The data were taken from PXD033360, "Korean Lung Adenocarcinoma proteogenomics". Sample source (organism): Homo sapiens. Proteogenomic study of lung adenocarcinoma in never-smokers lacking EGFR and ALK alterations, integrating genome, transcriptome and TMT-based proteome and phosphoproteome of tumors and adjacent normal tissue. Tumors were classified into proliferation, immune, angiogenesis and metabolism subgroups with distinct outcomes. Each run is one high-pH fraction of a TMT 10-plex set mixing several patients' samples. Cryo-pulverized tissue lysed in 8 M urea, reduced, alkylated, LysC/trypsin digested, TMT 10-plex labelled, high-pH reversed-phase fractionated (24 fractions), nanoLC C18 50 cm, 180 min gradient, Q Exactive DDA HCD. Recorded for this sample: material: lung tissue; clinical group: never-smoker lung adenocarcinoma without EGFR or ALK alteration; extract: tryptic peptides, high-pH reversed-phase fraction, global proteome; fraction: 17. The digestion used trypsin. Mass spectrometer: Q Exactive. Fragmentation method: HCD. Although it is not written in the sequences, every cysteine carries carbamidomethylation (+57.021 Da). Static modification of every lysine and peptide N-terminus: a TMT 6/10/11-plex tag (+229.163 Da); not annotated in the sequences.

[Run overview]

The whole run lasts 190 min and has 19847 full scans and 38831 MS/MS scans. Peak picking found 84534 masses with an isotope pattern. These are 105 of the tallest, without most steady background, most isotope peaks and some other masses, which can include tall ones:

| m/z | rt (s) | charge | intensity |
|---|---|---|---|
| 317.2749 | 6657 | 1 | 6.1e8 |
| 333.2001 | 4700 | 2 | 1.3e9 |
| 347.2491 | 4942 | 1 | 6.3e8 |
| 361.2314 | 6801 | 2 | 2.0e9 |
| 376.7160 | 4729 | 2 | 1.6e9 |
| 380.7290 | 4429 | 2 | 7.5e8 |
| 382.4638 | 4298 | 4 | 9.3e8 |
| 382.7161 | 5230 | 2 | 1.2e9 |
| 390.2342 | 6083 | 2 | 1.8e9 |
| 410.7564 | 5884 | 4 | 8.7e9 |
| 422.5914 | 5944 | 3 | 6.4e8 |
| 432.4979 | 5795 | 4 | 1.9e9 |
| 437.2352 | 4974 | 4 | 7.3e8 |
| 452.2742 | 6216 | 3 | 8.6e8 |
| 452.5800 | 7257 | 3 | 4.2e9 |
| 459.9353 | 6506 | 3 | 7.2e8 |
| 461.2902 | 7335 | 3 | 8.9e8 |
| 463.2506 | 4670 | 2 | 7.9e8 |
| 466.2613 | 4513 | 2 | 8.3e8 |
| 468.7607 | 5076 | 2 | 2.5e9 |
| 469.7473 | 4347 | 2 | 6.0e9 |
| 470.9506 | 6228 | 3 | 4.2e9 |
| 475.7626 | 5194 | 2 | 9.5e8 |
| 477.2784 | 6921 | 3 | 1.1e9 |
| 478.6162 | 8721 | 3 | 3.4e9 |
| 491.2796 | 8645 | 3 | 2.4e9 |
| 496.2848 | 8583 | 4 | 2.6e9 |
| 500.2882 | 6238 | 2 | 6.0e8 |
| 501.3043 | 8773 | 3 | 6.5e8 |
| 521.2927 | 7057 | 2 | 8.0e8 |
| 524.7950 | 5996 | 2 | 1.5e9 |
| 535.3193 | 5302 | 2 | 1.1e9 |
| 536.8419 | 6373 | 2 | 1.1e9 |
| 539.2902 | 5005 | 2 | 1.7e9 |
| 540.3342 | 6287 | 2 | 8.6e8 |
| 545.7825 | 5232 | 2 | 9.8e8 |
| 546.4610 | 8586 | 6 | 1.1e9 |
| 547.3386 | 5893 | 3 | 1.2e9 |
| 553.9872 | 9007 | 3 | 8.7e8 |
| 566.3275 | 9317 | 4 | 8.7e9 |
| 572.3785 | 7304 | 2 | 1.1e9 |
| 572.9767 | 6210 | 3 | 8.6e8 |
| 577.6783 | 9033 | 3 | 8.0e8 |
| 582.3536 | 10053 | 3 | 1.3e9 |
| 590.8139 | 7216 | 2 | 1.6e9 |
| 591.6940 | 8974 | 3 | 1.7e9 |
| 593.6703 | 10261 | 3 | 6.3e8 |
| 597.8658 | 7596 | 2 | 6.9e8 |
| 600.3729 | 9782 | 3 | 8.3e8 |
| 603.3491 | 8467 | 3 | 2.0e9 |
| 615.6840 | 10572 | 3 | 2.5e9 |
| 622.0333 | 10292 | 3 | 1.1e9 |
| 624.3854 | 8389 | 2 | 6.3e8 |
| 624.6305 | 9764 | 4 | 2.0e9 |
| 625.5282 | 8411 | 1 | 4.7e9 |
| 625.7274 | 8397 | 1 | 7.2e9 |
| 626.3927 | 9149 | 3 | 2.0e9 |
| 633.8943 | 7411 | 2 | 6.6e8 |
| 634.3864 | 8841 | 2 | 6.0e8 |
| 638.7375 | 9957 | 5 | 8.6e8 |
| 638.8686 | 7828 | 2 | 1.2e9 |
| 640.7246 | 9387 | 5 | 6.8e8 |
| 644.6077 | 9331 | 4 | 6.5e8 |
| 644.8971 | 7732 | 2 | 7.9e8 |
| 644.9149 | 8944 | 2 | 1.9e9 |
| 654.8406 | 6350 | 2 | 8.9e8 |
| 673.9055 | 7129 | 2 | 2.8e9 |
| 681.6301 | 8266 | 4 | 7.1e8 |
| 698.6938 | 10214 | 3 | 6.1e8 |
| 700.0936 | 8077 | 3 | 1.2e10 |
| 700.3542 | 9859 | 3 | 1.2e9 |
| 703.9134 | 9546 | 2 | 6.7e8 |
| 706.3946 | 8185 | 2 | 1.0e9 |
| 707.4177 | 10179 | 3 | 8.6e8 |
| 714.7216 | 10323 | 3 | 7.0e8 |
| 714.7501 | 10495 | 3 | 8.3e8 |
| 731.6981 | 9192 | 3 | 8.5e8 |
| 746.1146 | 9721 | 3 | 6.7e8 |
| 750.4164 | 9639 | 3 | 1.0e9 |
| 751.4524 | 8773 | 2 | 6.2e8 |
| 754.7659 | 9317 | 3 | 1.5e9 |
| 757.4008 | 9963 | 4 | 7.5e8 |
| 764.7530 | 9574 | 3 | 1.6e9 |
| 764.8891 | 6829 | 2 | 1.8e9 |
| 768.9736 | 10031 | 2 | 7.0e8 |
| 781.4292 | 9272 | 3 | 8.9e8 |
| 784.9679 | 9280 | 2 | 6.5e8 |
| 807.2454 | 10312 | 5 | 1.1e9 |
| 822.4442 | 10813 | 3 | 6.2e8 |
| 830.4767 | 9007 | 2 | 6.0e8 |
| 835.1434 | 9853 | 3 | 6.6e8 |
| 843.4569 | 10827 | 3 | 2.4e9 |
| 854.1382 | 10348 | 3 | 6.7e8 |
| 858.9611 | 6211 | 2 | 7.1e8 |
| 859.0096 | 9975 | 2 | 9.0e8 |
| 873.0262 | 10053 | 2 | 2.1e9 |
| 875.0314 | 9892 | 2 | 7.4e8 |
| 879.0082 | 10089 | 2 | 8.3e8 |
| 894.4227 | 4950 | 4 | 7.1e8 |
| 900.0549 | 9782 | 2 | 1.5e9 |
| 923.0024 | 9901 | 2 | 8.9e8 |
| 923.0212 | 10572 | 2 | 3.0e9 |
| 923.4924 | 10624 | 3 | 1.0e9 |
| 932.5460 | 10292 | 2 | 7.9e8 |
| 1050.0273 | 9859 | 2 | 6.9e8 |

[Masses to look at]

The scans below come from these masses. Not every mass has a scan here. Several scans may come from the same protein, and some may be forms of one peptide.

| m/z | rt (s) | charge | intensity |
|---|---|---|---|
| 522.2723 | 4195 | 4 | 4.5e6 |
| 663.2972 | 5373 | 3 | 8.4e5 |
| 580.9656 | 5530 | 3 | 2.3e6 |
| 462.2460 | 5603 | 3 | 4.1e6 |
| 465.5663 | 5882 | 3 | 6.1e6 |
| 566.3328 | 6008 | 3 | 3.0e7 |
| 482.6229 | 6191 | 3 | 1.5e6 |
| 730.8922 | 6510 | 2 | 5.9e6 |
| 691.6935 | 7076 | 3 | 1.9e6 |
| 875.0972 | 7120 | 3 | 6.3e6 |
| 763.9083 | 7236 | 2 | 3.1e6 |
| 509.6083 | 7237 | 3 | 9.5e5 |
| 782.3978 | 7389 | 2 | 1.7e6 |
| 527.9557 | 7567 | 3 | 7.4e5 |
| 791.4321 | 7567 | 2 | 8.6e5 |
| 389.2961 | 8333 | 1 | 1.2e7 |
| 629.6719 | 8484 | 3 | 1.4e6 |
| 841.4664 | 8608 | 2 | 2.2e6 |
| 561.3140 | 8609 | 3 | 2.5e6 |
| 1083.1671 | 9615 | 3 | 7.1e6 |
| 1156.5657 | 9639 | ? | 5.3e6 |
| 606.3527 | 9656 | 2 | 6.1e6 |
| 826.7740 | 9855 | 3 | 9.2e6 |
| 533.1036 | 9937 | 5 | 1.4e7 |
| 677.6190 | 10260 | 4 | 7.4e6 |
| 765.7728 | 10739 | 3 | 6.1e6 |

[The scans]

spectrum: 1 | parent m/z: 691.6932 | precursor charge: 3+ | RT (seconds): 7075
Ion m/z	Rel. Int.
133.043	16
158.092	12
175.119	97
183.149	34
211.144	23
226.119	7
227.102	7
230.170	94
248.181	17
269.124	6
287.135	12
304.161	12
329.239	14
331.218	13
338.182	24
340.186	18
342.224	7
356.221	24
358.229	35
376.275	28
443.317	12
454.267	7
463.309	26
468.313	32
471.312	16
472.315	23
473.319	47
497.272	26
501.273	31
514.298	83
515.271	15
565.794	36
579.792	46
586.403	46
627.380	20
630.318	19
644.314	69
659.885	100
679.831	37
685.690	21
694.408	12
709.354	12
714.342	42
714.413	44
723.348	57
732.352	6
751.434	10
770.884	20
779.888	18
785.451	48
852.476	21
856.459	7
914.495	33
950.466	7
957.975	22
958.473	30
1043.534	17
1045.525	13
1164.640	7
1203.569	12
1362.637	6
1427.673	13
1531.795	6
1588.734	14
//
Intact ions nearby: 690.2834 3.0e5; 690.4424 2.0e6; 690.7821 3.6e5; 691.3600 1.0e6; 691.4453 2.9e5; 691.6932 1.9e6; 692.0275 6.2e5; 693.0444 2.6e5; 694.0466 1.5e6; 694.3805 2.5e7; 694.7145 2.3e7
Peak identities: 175.119 is y1, 304.161 is y2, 514.298 is y4, 627.380 is y5, 714.413 is y6, 785.451 is y7, 914.495 is y8, 1043.534 is y9, 1203.569 is y10, 329.239 is b1, 356.221 is b4++, 515.271 is b7++, 579.792 is b8++, 644.314 is b9++, 679.831 is b10++, 723.348 is b11++, 779.888 is b12++, 158.092 is y1-NH3, 287.135 is y2-NH3, 497.272 is y4-NH3, 468.313 is b2-NH3, 694.408 is b4-NH3, 751.434 is b5-NH3, 852.476 is b6-NH3, 1427.673 is b11-H2O, 714.342 is b11-H2O++, 770.884 is b12-H2O++, 685.690 is prec-NH3+++, 183.149 is LP-CO internal, 211.144 is LP internal, 227.102 is PE internal, 340.186 is PLE internal, 133.043 is imm(C(cam)), 230.170 is whole tag
Ranked matches:
* VRPEGTCEEASLPLER selected as M+1 - 0.99
From: Retinoic acid-induced protein 1 (RAI1, Q7Z5J4)

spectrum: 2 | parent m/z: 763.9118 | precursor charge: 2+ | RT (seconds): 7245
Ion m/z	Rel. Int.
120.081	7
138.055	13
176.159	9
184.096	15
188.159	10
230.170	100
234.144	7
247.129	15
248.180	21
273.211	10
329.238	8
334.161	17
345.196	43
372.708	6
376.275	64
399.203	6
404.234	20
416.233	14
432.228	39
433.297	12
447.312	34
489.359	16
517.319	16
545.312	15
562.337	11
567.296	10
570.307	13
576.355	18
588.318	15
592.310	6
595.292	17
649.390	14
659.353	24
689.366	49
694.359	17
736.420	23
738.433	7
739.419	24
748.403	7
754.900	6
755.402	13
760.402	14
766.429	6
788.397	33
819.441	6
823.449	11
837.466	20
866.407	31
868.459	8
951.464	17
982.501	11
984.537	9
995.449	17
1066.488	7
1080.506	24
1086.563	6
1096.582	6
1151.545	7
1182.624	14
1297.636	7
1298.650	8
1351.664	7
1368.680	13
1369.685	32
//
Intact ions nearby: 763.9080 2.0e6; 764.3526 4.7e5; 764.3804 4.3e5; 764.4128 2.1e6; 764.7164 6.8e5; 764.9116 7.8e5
Peak identities: 376.275 is y1, 447.312 is y2, 576.355 is y3, 739.419 is y4, 868.459 is y5, 982.501 is y6, 1182.624 is y8, 345.196 is b1, 432.228 is b2, 545.312 is b3, 659.353 is b4, 788.397 is b5, 951.464 is b6, 1080.506 is b7, 1151.545 is b8, 404.234 is a2, 517.319 is a3, 760.402 is a5, 754.900 is prec-H2O++, 230.170 is whole tag
Ranked matches:
* DSLNEYEAK - 0.99
From: Laminin subunit alpha-3 (LAMA3, Q16787)

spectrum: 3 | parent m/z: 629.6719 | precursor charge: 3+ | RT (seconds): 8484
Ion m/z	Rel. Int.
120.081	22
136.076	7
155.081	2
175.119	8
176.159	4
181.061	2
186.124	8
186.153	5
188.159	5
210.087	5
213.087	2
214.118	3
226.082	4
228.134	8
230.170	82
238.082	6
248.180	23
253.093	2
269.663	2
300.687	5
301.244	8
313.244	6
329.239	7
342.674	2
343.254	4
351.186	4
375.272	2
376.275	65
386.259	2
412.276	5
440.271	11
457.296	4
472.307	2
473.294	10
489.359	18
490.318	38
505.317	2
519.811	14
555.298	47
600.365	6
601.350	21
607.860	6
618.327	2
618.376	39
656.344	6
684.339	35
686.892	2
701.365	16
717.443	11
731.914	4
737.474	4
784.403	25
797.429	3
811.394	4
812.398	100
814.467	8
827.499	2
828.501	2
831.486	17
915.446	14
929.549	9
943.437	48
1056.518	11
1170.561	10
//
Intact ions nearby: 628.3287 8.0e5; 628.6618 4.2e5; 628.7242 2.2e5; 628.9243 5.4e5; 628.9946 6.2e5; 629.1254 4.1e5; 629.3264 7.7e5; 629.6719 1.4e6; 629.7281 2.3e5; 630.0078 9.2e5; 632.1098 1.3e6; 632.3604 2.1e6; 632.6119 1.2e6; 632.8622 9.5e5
Peak identities: 376.275 is y1, 490.318 is y2, 618.376 is y3, 717.443 is y4, 831.486 is y5, 440.271 is b2, 555.298 is b3, 684.339 is b4, 812.398 is b5, 943.437 is b6, 1056.518 is b7, 1170.561 is b8, 472.307 is y2-H2O, 473.294 is y2-NH3, 600.365 is y3-H2O, 601.350 is y3-NH3, 814.467 is y5-NH3, 412.276 is a2, 656.344 is a4, 784.403 is a5, 915.446 is a6, 186.124 is NV-CO internal, 214.118 is NV internal, 228.134 is LN internal, 230.170 is whole tag
Ranked matches:
* E[Dehydrated]VDEQMLNVQNK - 0.75
* EVD[Dehydrated]EQMLNVQNK - 0.10
From: Tubulin beta-4B chain (TUBB4B, P68371) (or a close relative)

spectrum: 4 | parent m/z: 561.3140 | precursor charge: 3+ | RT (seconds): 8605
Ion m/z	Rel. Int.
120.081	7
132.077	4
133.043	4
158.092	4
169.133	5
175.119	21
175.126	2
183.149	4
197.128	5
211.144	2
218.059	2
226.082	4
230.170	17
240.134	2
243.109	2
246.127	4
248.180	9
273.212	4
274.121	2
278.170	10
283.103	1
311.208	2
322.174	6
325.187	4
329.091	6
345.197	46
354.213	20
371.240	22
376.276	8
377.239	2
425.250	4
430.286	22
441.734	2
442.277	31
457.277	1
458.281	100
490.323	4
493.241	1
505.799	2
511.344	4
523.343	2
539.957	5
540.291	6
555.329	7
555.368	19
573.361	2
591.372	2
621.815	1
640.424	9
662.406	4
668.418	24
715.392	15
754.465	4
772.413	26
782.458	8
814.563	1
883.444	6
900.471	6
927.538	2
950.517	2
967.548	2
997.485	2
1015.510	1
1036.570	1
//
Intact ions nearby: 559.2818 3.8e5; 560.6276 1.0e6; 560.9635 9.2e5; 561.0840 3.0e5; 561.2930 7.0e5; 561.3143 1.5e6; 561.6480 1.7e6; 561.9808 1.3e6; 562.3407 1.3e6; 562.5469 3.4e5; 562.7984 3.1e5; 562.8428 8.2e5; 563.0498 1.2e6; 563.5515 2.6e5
Peak identities: 175.119 is y1, 371.240 is y3, 442.277 is y4, 715.392 is y6, 772.413 is y7, 900.471 is y8, 345.197 is b1, 458.281 is b2, 555.329 is b3, 668.418 is b4, 782.458 is b5, 967.548 is b7, 158.092 is y1-NH3, 354.213 is y3-NH3, 425.250 is y4-NH3, 883.444 is y8-NH3, 997.485 is y9-NH3, 950.517 is b7-NH3, 430.286 is a2, 640.424 is a4, 754.465 is a5, 169.133 is PV-CO internal, 183.149 is IP-CO internal, 197.128 is PV internal, 211.144 is IP internal, 218.059 is GC internal, 243.109 is NQ internal, 246.127 is CL-CO internal, 274.121 is CL internal, 325.187 is PLN internal, 133.043 is imm(C(cam)), 230.170 is whole tag
Ranked matches:
* DIPLNQGCLAPVR - 0.99
From: 5-oxoprolinase (OPLAH, O14841)

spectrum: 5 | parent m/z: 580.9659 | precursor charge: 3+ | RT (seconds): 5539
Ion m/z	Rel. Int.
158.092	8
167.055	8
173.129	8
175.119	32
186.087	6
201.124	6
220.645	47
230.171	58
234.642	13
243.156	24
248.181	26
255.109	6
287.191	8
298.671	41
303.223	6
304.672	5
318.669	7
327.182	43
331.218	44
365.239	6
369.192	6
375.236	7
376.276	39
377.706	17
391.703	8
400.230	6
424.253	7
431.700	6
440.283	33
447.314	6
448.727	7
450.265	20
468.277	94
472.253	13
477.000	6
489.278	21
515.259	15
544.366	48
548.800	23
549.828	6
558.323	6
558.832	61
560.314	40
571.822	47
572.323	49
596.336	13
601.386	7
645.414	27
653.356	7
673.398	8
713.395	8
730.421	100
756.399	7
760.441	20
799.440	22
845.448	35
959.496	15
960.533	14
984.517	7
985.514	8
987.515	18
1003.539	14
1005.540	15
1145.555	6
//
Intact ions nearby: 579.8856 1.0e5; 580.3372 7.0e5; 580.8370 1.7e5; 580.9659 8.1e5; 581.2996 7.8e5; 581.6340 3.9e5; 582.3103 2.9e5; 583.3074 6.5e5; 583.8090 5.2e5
Peak identities: 175.119 is y1, 375.236 is y3, 489.278 is y4, 560.314 is y5, 673.398 is y6, 730.421 is y7, 845.448 is y8, 959.496 is y9, 1145.555 is y11, 331.218 is b1, 468.277 is b2, 234.642 is b2++, 596.336 is b3, 298.671 is b3++, 653.356 is b4, 327.182 is b4++, 391.703 is b5++, 448.727 is b6++, 158.092 is y1-NH3, 472.253 is y4-NH3, 713.395 is y7-NH3, 450.265 is b2-H2O, 318.669 is b4-NH3++, 303.223 is a1, 440.283 is a2, 173.129 is SI-CO internal, 186.087 is QG internal, 201.124 is SI internal, 230.171 is whole tag
Ranked matches:
* THQGENN[Deamidated]GLANSIR - 0.99
From: Laminin subunit alpha-3 (LAMA3, Q16787)

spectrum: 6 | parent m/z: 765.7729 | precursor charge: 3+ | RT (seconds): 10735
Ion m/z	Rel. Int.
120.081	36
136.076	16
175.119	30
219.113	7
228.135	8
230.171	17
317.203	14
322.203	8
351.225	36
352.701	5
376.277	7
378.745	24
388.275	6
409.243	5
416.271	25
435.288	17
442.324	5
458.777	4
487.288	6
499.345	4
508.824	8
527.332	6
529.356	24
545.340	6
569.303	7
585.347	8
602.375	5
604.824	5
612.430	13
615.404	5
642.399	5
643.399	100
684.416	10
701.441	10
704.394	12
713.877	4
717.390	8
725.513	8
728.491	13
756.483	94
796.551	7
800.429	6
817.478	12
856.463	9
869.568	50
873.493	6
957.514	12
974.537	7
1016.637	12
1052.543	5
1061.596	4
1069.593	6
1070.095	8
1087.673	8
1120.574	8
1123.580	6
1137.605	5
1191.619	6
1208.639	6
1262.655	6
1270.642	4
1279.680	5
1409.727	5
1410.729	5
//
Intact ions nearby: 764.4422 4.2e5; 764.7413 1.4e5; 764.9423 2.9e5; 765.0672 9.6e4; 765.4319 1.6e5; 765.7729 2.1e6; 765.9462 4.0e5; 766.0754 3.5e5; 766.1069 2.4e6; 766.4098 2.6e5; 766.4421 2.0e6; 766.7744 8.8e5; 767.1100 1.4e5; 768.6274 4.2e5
Peak identities: 175.119 is y1, 602.375 is y5, 701.441 is y6, 351.225 is y6++, 873.493 is y8, 974.537 is y9, 1137.605 is y10, 569.303 is y10++, 1208.639 is y11, 604.824 is y11++, 1279.680 is y12, 713.877 is y13++, 317.203 is b1, 416.271 is b2, 529.356 is b3, 643.399 is b4, 756.483 is b5, 869.568 is b6, 1016.637 is b7, 1087.673 is b8, 585.347 is y5-NH3, 684.416 is y6-NH3, 856.463 is y8-NH3, 957.514 is y9-NH3, 1120.574 is y10-NH3, 1191.619 is y11-NH3, 1262.655 is y12-NH3, 1409.727 is y13-NH3, 388.275 is a2, 615.404 is a4, 728.491 is a5, 219.113 is FA internal, 228.135 is IN internal, 120.081 is imm(F), 136.076 is imm(Y), 230.171 is whole tag, 1410.729 is y13-NH3 iso1
Ranked matches:
* SVINLLFAAYTGDVSALRR - 0.99
From: Glutaminase kidney isoform, mitochondrial (GLS, O94925)

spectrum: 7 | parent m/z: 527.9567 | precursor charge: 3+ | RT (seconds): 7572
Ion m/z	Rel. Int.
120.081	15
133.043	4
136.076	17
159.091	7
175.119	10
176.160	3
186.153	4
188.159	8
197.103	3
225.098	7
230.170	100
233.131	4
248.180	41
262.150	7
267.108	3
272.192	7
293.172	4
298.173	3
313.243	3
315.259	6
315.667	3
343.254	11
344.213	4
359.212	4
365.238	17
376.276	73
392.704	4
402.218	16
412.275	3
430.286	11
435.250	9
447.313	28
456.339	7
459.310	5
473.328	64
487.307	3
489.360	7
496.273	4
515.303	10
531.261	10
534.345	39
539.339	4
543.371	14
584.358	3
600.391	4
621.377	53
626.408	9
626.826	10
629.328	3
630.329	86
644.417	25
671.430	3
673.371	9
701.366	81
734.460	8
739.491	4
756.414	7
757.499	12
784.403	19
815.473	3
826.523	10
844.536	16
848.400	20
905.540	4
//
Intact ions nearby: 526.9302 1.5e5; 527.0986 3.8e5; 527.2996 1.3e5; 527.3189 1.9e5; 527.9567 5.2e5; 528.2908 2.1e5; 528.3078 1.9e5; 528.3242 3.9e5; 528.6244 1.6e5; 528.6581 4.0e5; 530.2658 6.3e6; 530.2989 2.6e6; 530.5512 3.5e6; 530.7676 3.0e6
Peak identities: 376.276 is y1, 447.313 is y2, 534.345 is y3, 621.377 is y4, 734.460 is y5, 402.218 is b2, 515.303 is b3, 630.329 is b4, 701.366 is b5, 848.400 is b6, 430.286 is y2-NH3, 784.403 is b6-CH4SO, 487.307 is a3, 673.371 is a5, 230.170 is whole tag
Ranked matches:
* GDIDAM[Oxidation]ISSAK - 0.99
From: Laminin subunit alpha-3 (LAMA3, Q16787)

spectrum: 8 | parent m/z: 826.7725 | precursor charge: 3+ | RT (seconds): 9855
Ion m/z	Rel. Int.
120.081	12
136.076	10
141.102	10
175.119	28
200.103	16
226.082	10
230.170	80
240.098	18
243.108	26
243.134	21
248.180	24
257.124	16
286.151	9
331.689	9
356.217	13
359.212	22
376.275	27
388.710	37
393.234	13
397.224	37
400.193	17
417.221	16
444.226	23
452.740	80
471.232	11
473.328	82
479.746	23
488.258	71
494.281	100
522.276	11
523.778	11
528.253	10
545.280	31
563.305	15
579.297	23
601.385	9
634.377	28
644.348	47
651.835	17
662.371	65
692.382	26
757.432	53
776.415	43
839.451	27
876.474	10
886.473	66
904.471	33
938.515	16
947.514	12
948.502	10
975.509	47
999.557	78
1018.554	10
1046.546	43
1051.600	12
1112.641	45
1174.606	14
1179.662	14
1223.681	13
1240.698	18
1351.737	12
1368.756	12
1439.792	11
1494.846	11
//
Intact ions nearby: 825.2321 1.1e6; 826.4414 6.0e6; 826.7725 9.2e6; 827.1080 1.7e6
Peak identities: 175.119 is y1, 417.221 is y3, 545.280 is y4, 644.348 is y5, 757.432 is y6, 886.473 is y7, 999.557 is y8, 1112.641 is y9, 1240.698 is y10, 1368.756 is y11, 1439.792 is y12, 393.234 is b1, 286.151 is y2-NH3, 400.193 is y3-NH3, 528.253 is y4-NH3, 1223.681 is y10-NH3, 1351.737 is y11-NH3, 563.305 is b3-CH4SO, 662.371 is b4-CH4SO, 776.415 is b5-CH4SO, 904.471 is b6-CH4SO, 975.509 is b7-CH4SO, 1046.546 is b8-CH4SO, 1174.606 is b9-CH4SO, 356.217 is LLE internal, 136.076 is imm(Y), 230.170 is whole tag
Ranked matches:
* YM[Oxidation]SVNQAAQQLLEIVQNQR - 0.99
From: Diphthine methyl ester synthase (DPH5, Q9H2P9)

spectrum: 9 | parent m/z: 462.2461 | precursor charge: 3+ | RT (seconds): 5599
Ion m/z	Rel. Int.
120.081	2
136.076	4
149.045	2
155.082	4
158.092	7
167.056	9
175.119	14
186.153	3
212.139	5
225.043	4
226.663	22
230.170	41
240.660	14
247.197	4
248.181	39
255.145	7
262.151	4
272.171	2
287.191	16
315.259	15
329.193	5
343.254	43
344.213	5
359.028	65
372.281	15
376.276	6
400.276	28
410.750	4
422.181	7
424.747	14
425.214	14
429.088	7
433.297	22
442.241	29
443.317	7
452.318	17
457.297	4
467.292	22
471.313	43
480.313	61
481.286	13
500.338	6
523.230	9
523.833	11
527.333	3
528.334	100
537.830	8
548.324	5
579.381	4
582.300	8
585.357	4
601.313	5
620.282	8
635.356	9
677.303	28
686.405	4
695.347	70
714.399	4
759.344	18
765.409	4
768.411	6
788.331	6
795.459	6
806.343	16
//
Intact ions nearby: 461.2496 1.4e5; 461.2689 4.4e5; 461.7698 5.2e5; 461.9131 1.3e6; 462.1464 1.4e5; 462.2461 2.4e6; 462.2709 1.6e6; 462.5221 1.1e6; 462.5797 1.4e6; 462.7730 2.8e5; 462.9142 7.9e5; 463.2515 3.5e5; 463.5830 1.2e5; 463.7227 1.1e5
Peak identities: 175.119 is y1, 262.151 is y2, 422.181 is y3, 523.230 is y4, 620.282 is y5, 677.303 is y6, 806.343 is y7, 343.254 is b1, 480.313 is b2, 240.660 is b2++, 579.381 is b3, 158.092 is y1-NH3, 788.331 is y7-H2O, 315.259 is a1, 452.318 is a2, 230.170 is whole tag
Ranked matches:
* LHVEGPTCSR - 0.99
From: Laminin subunit alpha-3 (LAMA3, Q16787)

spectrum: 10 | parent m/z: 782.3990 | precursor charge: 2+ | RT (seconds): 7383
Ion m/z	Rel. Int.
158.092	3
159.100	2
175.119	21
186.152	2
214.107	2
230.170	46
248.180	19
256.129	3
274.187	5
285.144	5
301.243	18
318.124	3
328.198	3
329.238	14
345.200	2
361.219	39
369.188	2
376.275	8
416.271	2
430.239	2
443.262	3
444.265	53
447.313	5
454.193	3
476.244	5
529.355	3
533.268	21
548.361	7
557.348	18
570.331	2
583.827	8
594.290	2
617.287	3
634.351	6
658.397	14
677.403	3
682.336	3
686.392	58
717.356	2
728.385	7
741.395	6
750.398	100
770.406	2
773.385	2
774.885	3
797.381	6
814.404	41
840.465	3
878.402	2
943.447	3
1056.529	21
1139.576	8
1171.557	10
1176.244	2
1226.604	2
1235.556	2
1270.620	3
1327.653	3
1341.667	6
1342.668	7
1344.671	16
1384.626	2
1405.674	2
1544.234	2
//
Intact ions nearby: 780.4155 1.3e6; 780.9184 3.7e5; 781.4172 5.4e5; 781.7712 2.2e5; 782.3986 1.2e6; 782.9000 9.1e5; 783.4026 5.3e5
Peak identities: 175.119 is y1, 274.187 is y2, 361.219 is y3, 476.244 is y4, 878.402 is y8, 1235.556 is y11, 329.238 is b1, 444.265 is b2, 557.348 is b3, 686.392 is b4, 840.465 is b6, 158.092 is y1-NH3, 717.356 is y7-CH4SO, 814.404 is y8-CH4SO, 943.447 is y9-CH4SO, 1056.529 is y10-CH4SO, 1171.557 is y11-CH4SO, 1139.576 is b9-CH4SO, 1226.604 is b10-CH4SO, 301.243 is a1, 416.271 is a2, 529.355 is a3, 658.397 is a4, 750.398 is prec-CH4SO++, 773.385 is prec-H2O++, 256.129 is PGT internal, 230.170 is whole tag
Ranked matches:
* VDLEPGTM[Oxidation]DSVR - 0.85
* VDLEP[Oxidation]GTMDSVR - 0.10
From: Tubulin beta-4B chain (TUBB4B, P68371) (or a close relative)

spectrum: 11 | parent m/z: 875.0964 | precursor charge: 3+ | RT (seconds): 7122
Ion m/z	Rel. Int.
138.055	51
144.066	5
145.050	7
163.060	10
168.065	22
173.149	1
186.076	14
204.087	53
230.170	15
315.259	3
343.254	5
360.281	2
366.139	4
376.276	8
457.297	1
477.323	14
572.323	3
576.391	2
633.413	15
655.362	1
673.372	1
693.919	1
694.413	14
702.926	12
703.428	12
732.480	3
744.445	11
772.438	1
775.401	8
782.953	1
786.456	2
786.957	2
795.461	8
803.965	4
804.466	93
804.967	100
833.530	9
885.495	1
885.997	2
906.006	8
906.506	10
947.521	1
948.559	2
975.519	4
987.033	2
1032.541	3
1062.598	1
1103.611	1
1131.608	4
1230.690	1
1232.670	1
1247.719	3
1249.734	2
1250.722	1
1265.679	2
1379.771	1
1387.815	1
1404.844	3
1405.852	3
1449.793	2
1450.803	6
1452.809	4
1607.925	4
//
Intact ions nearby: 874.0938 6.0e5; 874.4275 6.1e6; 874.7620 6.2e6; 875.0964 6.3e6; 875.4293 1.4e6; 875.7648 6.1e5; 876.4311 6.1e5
Peak identities: 376.276 is y1, 477.323 is y2, 576.391 is y3, 633.413 is y4, 732.480 is y5, 833.530 is y6, 948.559 is y7, 1062.598 is y8, 343.254 is b1, 457.297 is b2, 572.323 is b3, 673.372 is b4, 772.438 is b5, 655.362 is b4-H2O, 315.259 is a1, 744.445 is a5, 138.055 is HexNAc fragment oxonium, 144.066 is HexNAc fragment oxonium, 168.065 is HexNAc-2H2O oxonium, 186.076 is HexNAc-H2O oxonium, 204.087 is HexNAc oxonium, 366.139 is HexHexNAc oxonium, 702.926 is Y0++, 804.466 is Y1++, 906.006 is Y2++, 987.033 is Y3++, 1404.844 is Y0, 1607.925 is Y1, 230.170 is whole tag, 703.428 is Y0++ iso1, 804.967 is Y1++ iso1, 906.506 is Y2++ iso1, 1405.852 is Y0 iso1
Ranked matches:
* LN[Glycan:HexNAc2Hex5]DTVGVTK selected as M+2 - 0.90
From: Laminin subunit alpha-3 (LAMA3, Q16787)

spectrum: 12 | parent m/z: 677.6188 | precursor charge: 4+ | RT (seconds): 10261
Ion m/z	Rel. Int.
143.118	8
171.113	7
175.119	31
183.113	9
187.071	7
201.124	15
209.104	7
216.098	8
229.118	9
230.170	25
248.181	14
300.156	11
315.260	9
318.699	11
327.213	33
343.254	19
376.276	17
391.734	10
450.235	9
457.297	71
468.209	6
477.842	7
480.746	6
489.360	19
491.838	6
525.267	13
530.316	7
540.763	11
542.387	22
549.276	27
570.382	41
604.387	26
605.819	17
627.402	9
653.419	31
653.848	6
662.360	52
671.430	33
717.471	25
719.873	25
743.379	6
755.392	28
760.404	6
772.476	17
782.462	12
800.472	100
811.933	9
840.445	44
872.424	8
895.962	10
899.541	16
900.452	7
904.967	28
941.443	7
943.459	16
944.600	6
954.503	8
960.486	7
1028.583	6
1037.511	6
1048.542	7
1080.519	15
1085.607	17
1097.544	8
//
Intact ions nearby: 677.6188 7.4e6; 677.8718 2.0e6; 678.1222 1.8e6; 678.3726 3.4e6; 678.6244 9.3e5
Peak identities: 175.119 is y1, 530.316 is y4, 760.404 is y6, 960.486 is y8, 480.746 is y8++, 1097.544 is y9, 549.276 is y9++, 605.819 is y10++, 662.360 is y11++, 719.873 is y12++, 755.392 is y13++, 811.933 is y14++, 840.445 is y15++, 904.967 is y16++, 954.503 is y17++, 343.254 is b1, 457.297 is b2, 570.382 is b3, 671.430 is b4, 800.472 is b5, 899.541 is b6, 1028.583 is b7, 1085.607 is b8, 743.379 is y6-NH3, 872.424 is y7-NH3, 943.459 is y8-NH3, 1080.519 is y9-NH3, 540.763 is y9-NH3++, 653.848 is y11-NH3++, 895.962 is y16-H2O++, 653.419 is b4-H2O, 782.462 is b5-H2O, 315.260 is a1, 542.387 is a3, 772.476 is a5, 143.118 is GL-CO internal, 171.113 is GL internal, 187.071 is EG internal, 201.124 is EV-CO internal, 209.104 is HA internal, 229.118 is EV internal, 300.156 is EGL internal, 230.170 is whole tag
Ranked matches:
* LNLTEVEGLADLIHAETEAQRR - 0.99
From: 5-taurinomethyluridine-[tRNA] synthase subunit GTPB3, mitochondrial (GTPBP3, Q969Y2)

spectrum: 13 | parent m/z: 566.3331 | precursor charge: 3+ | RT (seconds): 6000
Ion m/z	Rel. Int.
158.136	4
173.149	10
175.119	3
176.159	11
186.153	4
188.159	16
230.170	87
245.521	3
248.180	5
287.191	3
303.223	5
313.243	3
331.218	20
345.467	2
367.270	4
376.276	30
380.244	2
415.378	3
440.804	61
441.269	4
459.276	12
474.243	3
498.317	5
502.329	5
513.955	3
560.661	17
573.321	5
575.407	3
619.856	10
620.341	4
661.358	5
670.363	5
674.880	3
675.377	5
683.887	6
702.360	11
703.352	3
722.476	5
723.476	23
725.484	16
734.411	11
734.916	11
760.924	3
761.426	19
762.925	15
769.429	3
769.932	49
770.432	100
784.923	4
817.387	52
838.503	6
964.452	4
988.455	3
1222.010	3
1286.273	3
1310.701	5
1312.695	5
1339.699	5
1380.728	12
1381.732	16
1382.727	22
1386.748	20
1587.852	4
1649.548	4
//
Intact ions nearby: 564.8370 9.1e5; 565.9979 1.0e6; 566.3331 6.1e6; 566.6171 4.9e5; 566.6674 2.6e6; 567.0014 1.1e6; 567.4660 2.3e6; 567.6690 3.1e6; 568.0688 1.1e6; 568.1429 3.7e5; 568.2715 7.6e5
Peak identities: 376.276 is y1, 367.270 is y2++, 440.804 is y3++, 498.317 is y4++, 619.856 is y6++, 683.887 is y7++, 331.218 is b1, 459.276 is b2, 573.321 is b3, 702.360 is b4, 817.387 is b5, 964.452 is b6, 661.358 is b7++, 674.880 is y7-H2O++, 675.377 is y7-NH3++, 441.269 is b2-H2O, 303.223 is a1, 560.661 is prec-NH3+++, 230.170 is whole tag
Ranked matches:
* TQNEDFKK - 0.99
From: Laminin subunit alpha-3 (LAMA3, Q16787)

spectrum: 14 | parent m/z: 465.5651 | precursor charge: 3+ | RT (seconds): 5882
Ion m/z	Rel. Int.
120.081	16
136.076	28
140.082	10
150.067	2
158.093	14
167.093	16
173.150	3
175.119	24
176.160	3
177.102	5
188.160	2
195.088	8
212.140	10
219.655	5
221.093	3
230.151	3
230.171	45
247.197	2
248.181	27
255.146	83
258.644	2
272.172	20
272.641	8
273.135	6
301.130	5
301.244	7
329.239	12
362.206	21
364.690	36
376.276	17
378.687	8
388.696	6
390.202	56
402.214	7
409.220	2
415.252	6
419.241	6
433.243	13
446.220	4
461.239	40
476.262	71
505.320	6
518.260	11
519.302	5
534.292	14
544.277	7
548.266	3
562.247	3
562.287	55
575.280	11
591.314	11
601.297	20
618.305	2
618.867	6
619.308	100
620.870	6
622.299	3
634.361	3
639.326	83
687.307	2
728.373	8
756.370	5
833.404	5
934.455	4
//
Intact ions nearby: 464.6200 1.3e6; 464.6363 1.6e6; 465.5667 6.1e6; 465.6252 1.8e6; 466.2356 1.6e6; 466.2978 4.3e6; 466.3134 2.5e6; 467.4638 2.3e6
Peak identities: 175.119 is y1, 272.172 is y2, 419.241 is y3, 476.262 is y4, 639.326 is y5, 388.696 is y6++, 833.404 is y7, 934.455 is y8, 390.202 is b1, 461.239 is b2, 562.287 is b3, 619.308 is b4, 756.370 is b5, 378.687 is b5++, 158.093 is y1-NH3, 255.146 is y2-NH3, 402.214 is y3-NH3, 622.299 is y5-NH3, 544.277 is b3-H2O, 601.297 is b4-H2O, 362.206 is a1, 433.243 is a2, 534.292 is a3, 591.314 is a4, 728.373 is a5, 167.093 is GH-CO internal, 195.088 is GH internal, 221.093 is YG internal, 273.135 is HY-CO internal, 301.130 is HY internal, 120.081 is imm(F), 136.076 is imm(Y), 230.171 is whole tag
Ranked matches:
* CATGHYGFPR - 0.99
From: Laminin subunit alpha-3 (LAMA3, Q16787)

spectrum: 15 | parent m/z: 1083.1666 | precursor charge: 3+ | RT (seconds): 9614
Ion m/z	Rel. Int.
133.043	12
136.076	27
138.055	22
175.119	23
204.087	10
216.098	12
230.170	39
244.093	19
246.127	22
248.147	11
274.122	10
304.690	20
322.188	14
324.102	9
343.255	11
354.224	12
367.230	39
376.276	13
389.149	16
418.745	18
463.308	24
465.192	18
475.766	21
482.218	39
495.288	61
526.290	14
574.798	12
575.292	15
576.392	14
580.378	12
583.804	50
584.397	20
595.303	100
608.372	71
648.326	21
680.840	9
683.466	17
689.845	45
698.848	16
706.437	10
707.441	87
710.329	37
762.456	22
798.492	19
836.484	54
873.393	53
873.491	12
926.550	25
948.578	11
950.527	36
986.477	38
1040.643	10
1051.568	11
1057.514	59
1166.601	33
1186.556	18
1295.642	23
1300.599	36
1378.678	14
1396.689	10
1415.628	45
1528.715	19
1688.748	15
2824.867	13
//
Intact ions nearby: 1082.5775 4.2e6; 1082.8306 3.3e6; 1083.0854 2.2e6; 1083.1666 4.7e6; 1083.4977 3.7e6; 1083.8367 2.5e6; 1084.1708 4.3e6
Peak identities: 175.119 is y1, 322.188 is y2, 482.218 is y3, 595.303 is y4, 710.329 is y5, 873.393 is y6, 986.477 is y7, 1057.514 is y8, 1186.556 is y9, 1300.599 is y10, 1415.628 is y11, 1528.715 is y12, 1688.748 is y13, 367.230 is b1, 495.288 is b2, 248.147 is b2++, 608.372 is b3, 304.690 is b3++, 707.441 is b4, 354.224 is b4++, 836.484 is b5, 418.745 is b5++, 950.527 is b6, 475.766 is b6++, 1051.568 is b7, 526.290 is b7++, 1166.601 is b8, 583.804 is b8++, 1295.642 is b9, 648.326 is b9++, 1396.689 is b10, 698.848 is b10++, 465.192 is y3-NH3, 574.798 is b8-H2O++, 575.292 is b8-NH3++, 1378.678 is b10-H2O, 689.845 is b10-H2O++, 580.378 is a3, 216.098 is NT internal, 244.093 is EN internal, 246.127 is CI-CO internal, 274.122 is CI internal, 324.102 is YC internal, 389.149 is CID internal, 133.043 is imm(C(cam)), 136.076 is imm(Y), 230.170 is whole tag
Ranked matches:
* HQLVENTDETYCIDNEALYDICFR - 0.99
From: Tubulin beta-4B chain (TUBB4B, P68371) (or a close relative)

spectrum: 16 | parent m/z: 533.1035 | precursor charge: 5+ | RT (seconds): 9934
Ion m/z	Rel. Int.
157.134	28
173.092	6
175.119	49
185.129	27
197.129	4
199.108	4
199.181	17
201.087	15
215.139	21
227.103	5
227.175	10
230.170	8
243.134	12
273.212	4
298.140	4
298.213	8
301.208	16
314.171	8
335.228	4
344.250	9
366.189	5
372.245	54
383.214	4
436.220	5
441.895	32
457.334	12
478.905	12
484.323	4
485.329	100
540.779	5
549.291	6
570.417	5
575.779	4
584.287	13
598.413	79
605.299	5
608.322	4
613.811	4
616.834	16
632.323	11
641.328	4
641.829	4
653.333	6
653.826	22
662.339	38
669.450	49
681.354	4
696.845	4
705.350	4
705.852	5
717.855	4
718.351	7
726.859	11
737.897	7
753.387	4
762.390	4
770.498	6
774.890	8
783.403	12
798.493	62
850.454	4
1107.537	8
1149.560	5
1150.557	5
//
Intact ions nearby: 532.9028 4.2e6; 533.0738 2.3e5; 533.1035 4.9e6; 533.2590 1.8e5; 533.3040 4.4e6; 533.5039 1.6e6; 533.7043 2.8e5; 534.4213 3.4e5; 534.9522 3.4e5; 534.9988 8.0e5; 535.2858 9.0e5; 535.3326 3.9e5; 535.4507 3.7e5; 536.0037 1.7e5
Peak identities: 175.119 is y1, 549.291 is y8++, 613.811 is y9++, 662.339 is y10++, 441.895 is y10+++, 726.859 is y11++, 783.403 is y12++, 301.208 is b1, 372.245 is b2, 485.329 is b3, 598.413 is b4, 669.450 is b5, 798.493 is b6, 540.779 is y8-NH3++, 605.299 is y9-NH3++, 653.333 is y10-H2O++, 653.826 is y10-NH3++, 717.855 is y11-H2O++, 718.351 is y11-NH3++, 774.890 is y12-NH3++, 273.212 is a1, 344.250 is a2, 457.334 is a3, 570.417 is a4, 770.498 is a6, 157.134 is AL-CO internal, 173.092 is AE-CO internal, 185.129 is AL internal, 199.108 is EP-CO internal, 199.181 is LL-CO internal, 201.087 is AE internal, 215.139 is EL-CO internal, 227.103 is EP internal, 227.175 is LL internal, 243.134 is EL internal, 298.140 is PEA internal, 298.213 is ALL internal, 314.171 is LAE internal, 230.170 is whole tag
Ranked matches:
* AALLAELALLEPEALREHCRR selected as M+1 - 0.99
From: UDP-N-acetylhexosamine pyrophosphorylase-like protein 1 (UAP1L1, Q3KQV9)

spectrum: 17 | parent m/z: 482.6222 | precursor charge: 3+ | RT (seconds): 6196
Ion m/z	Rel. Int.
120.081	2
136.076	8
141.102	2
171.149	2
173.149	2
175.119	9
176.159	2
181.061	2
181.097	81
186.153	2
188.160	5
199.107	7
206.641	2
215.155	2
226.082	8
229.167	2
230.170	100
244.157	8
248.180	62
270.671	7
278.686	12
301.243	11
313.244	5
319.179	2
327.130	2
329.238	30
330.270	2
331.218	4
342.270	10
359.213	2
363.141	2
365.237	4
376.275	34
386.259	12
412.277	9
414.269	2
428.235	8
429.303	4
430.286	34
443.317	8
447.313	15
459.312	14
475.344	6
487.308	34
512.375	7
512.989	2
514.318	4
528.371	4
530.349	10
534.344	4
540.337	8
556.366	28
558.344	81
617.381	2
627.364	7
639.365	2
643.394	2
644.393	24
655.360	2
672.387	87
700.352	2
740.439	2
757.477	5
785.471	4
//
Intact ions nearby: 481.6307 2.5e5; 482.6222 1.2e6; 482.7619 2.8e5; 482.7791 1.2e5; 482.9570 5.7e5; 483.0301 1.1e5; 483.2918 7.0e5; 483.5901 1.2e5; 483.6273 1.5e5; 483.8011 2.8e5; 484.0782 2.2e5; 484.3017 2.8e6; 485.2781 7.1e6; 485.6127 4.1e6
Peak identities: no assignments
Ranked matches: unknown

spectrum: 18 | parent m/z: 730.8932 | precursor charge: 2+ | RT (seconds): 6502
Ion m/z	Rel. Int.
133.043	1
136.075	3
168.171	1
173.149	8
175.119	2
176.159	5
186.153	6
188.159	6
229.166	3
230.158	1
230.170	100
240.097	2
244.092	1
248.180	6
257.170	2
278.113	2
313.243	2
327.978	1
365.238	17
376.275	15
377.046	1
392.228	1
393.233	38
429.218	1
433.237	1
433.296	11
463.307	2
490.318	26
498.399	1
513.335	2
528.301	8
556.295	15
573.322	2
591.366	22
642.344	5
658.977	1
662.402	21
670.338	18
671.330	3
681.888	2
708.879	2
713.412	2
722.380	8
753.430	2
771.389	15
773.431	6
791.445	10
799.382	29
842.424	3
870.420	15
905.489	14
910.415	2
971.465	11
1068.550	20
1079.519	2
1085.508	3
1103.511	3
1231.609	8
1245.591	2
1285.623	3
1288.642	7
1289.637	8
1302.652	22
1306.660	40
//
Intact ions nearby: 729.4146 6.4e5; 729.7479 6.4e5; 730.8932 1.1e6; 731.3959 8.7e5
Peak identities: 376.275 is y1, 433.296 is y2, 490.318 is y3, 591.366 is y4, 662.402 is y5, 791.445 is y6, 905.489 is y7, 1068.550 is y8, 393.233 is b1, 556.295 is b2, 670.338 is b3, 799.382 is b4, 870.420 is b5, 971.465 is b6, 1085.508 is b8, 773.431 is y6-H2O, 365.238 is a1, 528.301 is a2, 642.344 is a3, 771.389 is a4, 842.424 is a5, 722.380 is prec-NH3++, 244.092 is NE internal, 278.113 is YN internal, 136.075 is imm(Y), 230.170 is whole tag
Ranked matches:
* YYNEATGGK - 0.99
From: Tubulin beta-4B chain (TUBB4B, P68371) (or a close relative)

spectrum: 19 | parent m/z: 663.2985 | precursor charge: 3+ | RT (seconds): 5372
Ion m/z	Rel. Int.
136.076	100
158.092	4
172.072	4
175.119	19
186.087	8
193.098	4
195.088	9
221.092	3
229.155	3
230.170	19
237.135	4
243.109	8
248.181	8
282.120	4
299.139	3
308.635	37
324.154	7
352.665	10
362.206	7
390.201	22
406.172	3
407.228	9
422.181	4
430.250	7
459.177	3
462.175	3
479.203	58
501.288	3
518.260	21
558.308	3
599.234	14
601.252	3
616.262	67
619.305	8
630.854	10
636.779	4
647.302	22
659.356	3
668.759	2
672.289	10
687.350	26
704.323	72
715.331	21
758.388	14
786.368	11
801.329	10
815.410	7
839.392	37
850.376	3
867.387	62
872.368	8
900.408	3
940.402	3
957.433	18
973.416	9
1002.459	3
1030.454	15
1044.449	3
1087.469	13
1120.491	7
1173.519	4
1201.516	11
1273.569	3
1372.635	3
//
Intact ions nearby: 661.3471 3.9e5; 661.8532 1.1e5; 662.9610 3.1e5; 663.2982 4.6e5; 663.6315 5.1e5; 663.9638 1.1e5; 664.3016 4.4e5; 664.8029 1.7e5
Peak identities: 175.119 is y1, 422.181 is y3, 479.203 is y4, 616.262 is y5, 308.635 is y5++, 715.331 is y6, 786.368 is y7, 900.408 is y8, 957.433 is y9, 1120.491 is y10, 390.201 is b1, 518.260 is b2, 647.302 is b3, 704.323 is b4, 867.387 is b5, 1030.454 is b6, 1087.469 is b7, 1201.516 is b8, 158.092 is y1-NH3, 462.175 is y4-NH3, 599.234 is y5-NH3, 940.402 is y9-NH3, 362.206 is a1, 619.305 is a3, 839.392 is a5, 1002.459 is a6, 1173.519 is a8, 172.072 is GN internal, 186.087 is NA internal, 193.098 is GY-CO internal, 195.088 is HG internal, 221.092 is GY internal, 237.135 is VH internal, 243.109 is GNA internal, 282.120 is HGS internal, 406.172 is YGNA internal, 136.076 is imm(Y), 230.170 is whole tag
Ranked matches:
* CQEGYYGNAVHGSCR selected as M+1 - 0.99
From: Laminin subunit alpha-3 (LAMA3, Q16787)

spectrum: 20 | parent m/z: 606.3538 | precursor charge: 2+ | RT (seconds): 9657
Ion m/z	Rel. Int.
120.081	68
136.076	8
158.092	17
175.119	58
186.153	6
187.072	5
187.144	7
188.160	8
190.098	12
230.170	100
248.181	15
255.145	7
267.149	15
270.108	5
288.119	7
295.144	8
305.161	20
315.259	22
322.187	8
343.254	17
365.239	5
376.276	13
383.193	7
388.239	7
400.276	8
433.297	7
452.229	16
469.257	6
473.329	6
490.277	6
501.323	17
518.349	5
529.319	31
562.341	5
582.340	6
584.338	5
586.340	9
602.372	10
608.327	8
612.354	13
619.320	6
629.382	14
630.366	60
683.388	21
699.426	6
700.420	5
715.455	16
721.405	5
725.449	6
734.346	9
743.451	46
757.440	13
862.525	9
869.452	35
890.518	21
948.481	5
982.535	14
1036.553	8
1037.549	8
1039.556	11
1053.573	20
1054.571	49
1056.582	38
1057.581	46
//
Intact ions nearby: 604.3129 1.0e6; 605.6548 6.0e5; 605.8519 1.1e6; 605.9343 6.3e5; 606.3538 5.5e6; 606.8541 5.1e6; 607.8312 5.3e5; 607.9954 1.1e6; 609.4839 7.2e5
Peak identities: 175.119 is y1, 322.187 is y2, 469.257 is y3, 582.340 is y4, 683.388 is y5, 869.452 is y7, 343.254 is b1, 400.276 is b2, 529.319 is b3, 630.366 is b4, 743.451 is b5, 890.518 is b6, 158.092 is y1-NH3, 305.161 is y2-NH3, 452.229 is y3-NH3, 612.354 is b4-H2O, 315.259 is a1, 501.323 is a3, 602.372 is a4, 715.455 is a5, 862.525 is a6, 187.072 is GE internal, 267.149 is FF-CO internal, 270.108 is GET-H2O internal, 288.119 is GET internal, 295.144 is FF internal, 120.081 is imm(F), 230.170 is whole tag
Ranked matches:
* IGETIFFR - 0.99
From: NADH-cytochrome b5 reductase 2 (CYB5R2, Q6BCY4)

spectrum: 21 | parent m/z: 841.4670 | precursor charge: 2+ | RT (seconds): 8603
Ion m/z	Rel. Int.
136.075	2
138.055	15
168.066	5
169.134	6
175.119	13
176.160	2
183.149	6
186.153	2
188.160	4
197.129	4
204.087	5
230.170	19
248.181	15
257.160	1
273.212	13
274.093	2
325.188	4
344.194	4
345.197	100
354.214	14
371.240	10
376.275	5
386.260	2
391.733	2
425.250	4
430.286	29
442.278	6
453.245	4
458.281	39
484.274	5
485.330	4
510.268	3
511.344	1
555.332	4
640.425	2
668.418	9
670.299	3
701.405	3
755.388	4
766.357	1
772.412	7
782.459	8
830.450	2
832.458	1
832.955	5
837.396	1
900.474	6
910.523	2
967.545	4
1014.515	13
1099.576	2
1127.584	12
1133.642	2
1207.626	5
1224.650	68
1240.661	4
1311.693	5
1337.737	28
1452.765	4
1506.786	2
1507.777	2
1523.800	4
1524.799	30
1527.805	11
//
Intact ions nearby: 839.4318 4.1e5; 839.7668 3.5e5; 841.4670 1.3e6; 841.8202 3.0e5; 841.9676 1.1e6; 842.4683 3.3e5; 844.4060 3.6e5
The same neutral mass as scan 4, in a different charge state and at about the same time. Shared peaks include that scan's b4, b5, b7, y1, y3, y4, y7 and y8.
Peak identities: 175.119 is y1, 371.240 is y3, 442.278 is y4, 772.412 is y7, 900.474 is y8, 1014.515 is y9, 1224.650 is y11, 1337.737 is y12, 345.197 is b1, 458.281 is b2, 555.332 is b3, 668.418 is b4, 782.459 is b5, 910.523 is b6, 967.545 is b7, 1240.661 is b9, 1311.693 is b10, 257.160 is y2-NH3, 354.214 is y3-NH3, 425.250 is y4-NH3, 755.388 is y7-NH3, 1207.626 is y11-NH3, 430.286 is a2, 640.425 is a4, 832.458 is prec-H2O++, 832.955 is prec-NH3++, 169.134 is PV-CO internal, 197.129 is PV internal, 325.188 is PLN internal, 453.245 is PLNQ internal, 510.268 is PLNQG internal, 670.299 is PLNQGC internal, 230.170 is whole tag
Ranked matches:
* DIPLNQGCLAPVR - 0.99
From: 5-oxoprolinase (OPLAH, O14841)

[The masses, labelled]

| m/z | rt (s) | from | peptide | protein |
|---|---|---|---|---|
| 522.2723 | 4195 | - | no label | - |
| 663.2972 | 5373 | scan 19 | CQEGYYGNAVHGSCR selected as M+1 | LAMA3 |
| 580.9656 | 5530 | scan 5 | THQGENN[Deamidated]GLANSIR | LAMA3 |
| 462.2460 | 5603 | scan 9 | LHVEGPTCSR | LAMA3 |
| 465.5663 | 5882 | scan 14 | CATGHYGFPR | LAMA3 |
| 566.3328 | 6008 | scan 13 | TQNEDFKK | LAMA3 |
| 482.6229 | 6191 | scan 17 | no label | - |
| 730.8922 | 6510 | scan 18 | YYNEATGGK | TUBB4B (or a close relative) |
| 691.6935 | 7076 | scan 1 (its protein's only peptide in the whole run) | VRPEGTCEEASLPLER selected as M+1 | RAI1 (rests on one peptide) |
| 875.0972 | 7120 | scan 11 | LN[Glycan:HexNAc2Hex5]DTVGVTK selected as M+2 | LAMA3 |
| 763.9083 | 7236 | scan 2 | DSLNEYEAK | LAMA3 |
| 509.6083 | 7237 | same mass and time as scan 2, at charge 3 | DSLNEYEAK | LAMA3 |
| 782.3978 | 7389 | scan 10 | VDLEPGTM[Oxidation]DSVR (site uncertain) | TUBB4B (or a close relative) |
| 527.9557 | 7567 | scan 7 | GDIDAM[Oxidation]ISSAK | LAMA3 |
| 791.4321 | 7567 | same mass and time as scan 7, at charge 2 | GDIDAM[Oxidation]ISSAK | LAMA3 |
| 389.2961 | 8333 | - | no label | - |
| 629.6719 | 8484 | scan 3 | E[Dehydrated]VDEQMLNVQNK (site uncertain) | TUBB4B (or a close relative) |
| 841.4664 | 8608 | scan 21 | DIPLNQGCLAPVR | OPLAH |
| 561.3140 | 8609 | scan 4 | DIPLNQGCLAPVR | OPLAH |
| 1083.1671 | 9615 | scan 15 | HQLVENTDETYCIDNEALYDICFR | TUBB4B (or a close relative) |
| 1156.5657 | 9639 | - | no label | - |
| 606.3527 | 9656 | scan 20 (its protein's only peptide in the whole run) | IGETIFFR | CYB5R2 (rests on one peptide) |
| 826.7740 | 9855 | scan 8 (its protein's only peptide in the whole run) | YM[Oxidation]SVNQAAQQLLEIVQNQR | DPH5 (rests on one peptide) |
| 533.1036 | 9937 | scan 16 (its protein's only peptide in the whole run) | AALLAELALLEPEALREHCRR selected as M+1 | UAP1L1 (rests on one peptide) |
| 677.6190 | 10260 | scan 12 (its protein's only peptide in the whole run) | LNLTEVEGLADLIHAETEAQRR | GTPBP3 (rests on one peptide) |
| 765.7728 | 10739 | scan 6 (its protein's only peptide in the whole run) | SVINLLFAAYTGDVSALRR | GLS (rests on one peptide) |

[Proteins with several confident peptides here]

- Scans 2, 5, 7, 9, 11, 13, 14 and 19: 8 peptides of Laminin subunit alpha-3 (LAMA3, Q16787). These scans cover residues 603-612, 1299-1308, 1718-1732, 2012-2034, 2279-2289, 2323-2330 and 2750-2758 of its 3333 residues.
- Scans 3, 10, 15 and 18: 4 peptides of Tubulin beta-4B chain (TUBB4B, P68371). These scans cover residues 50-58, 66-77, 190-213 and 325-336 of its 445 residues. Each could also come from a close relative.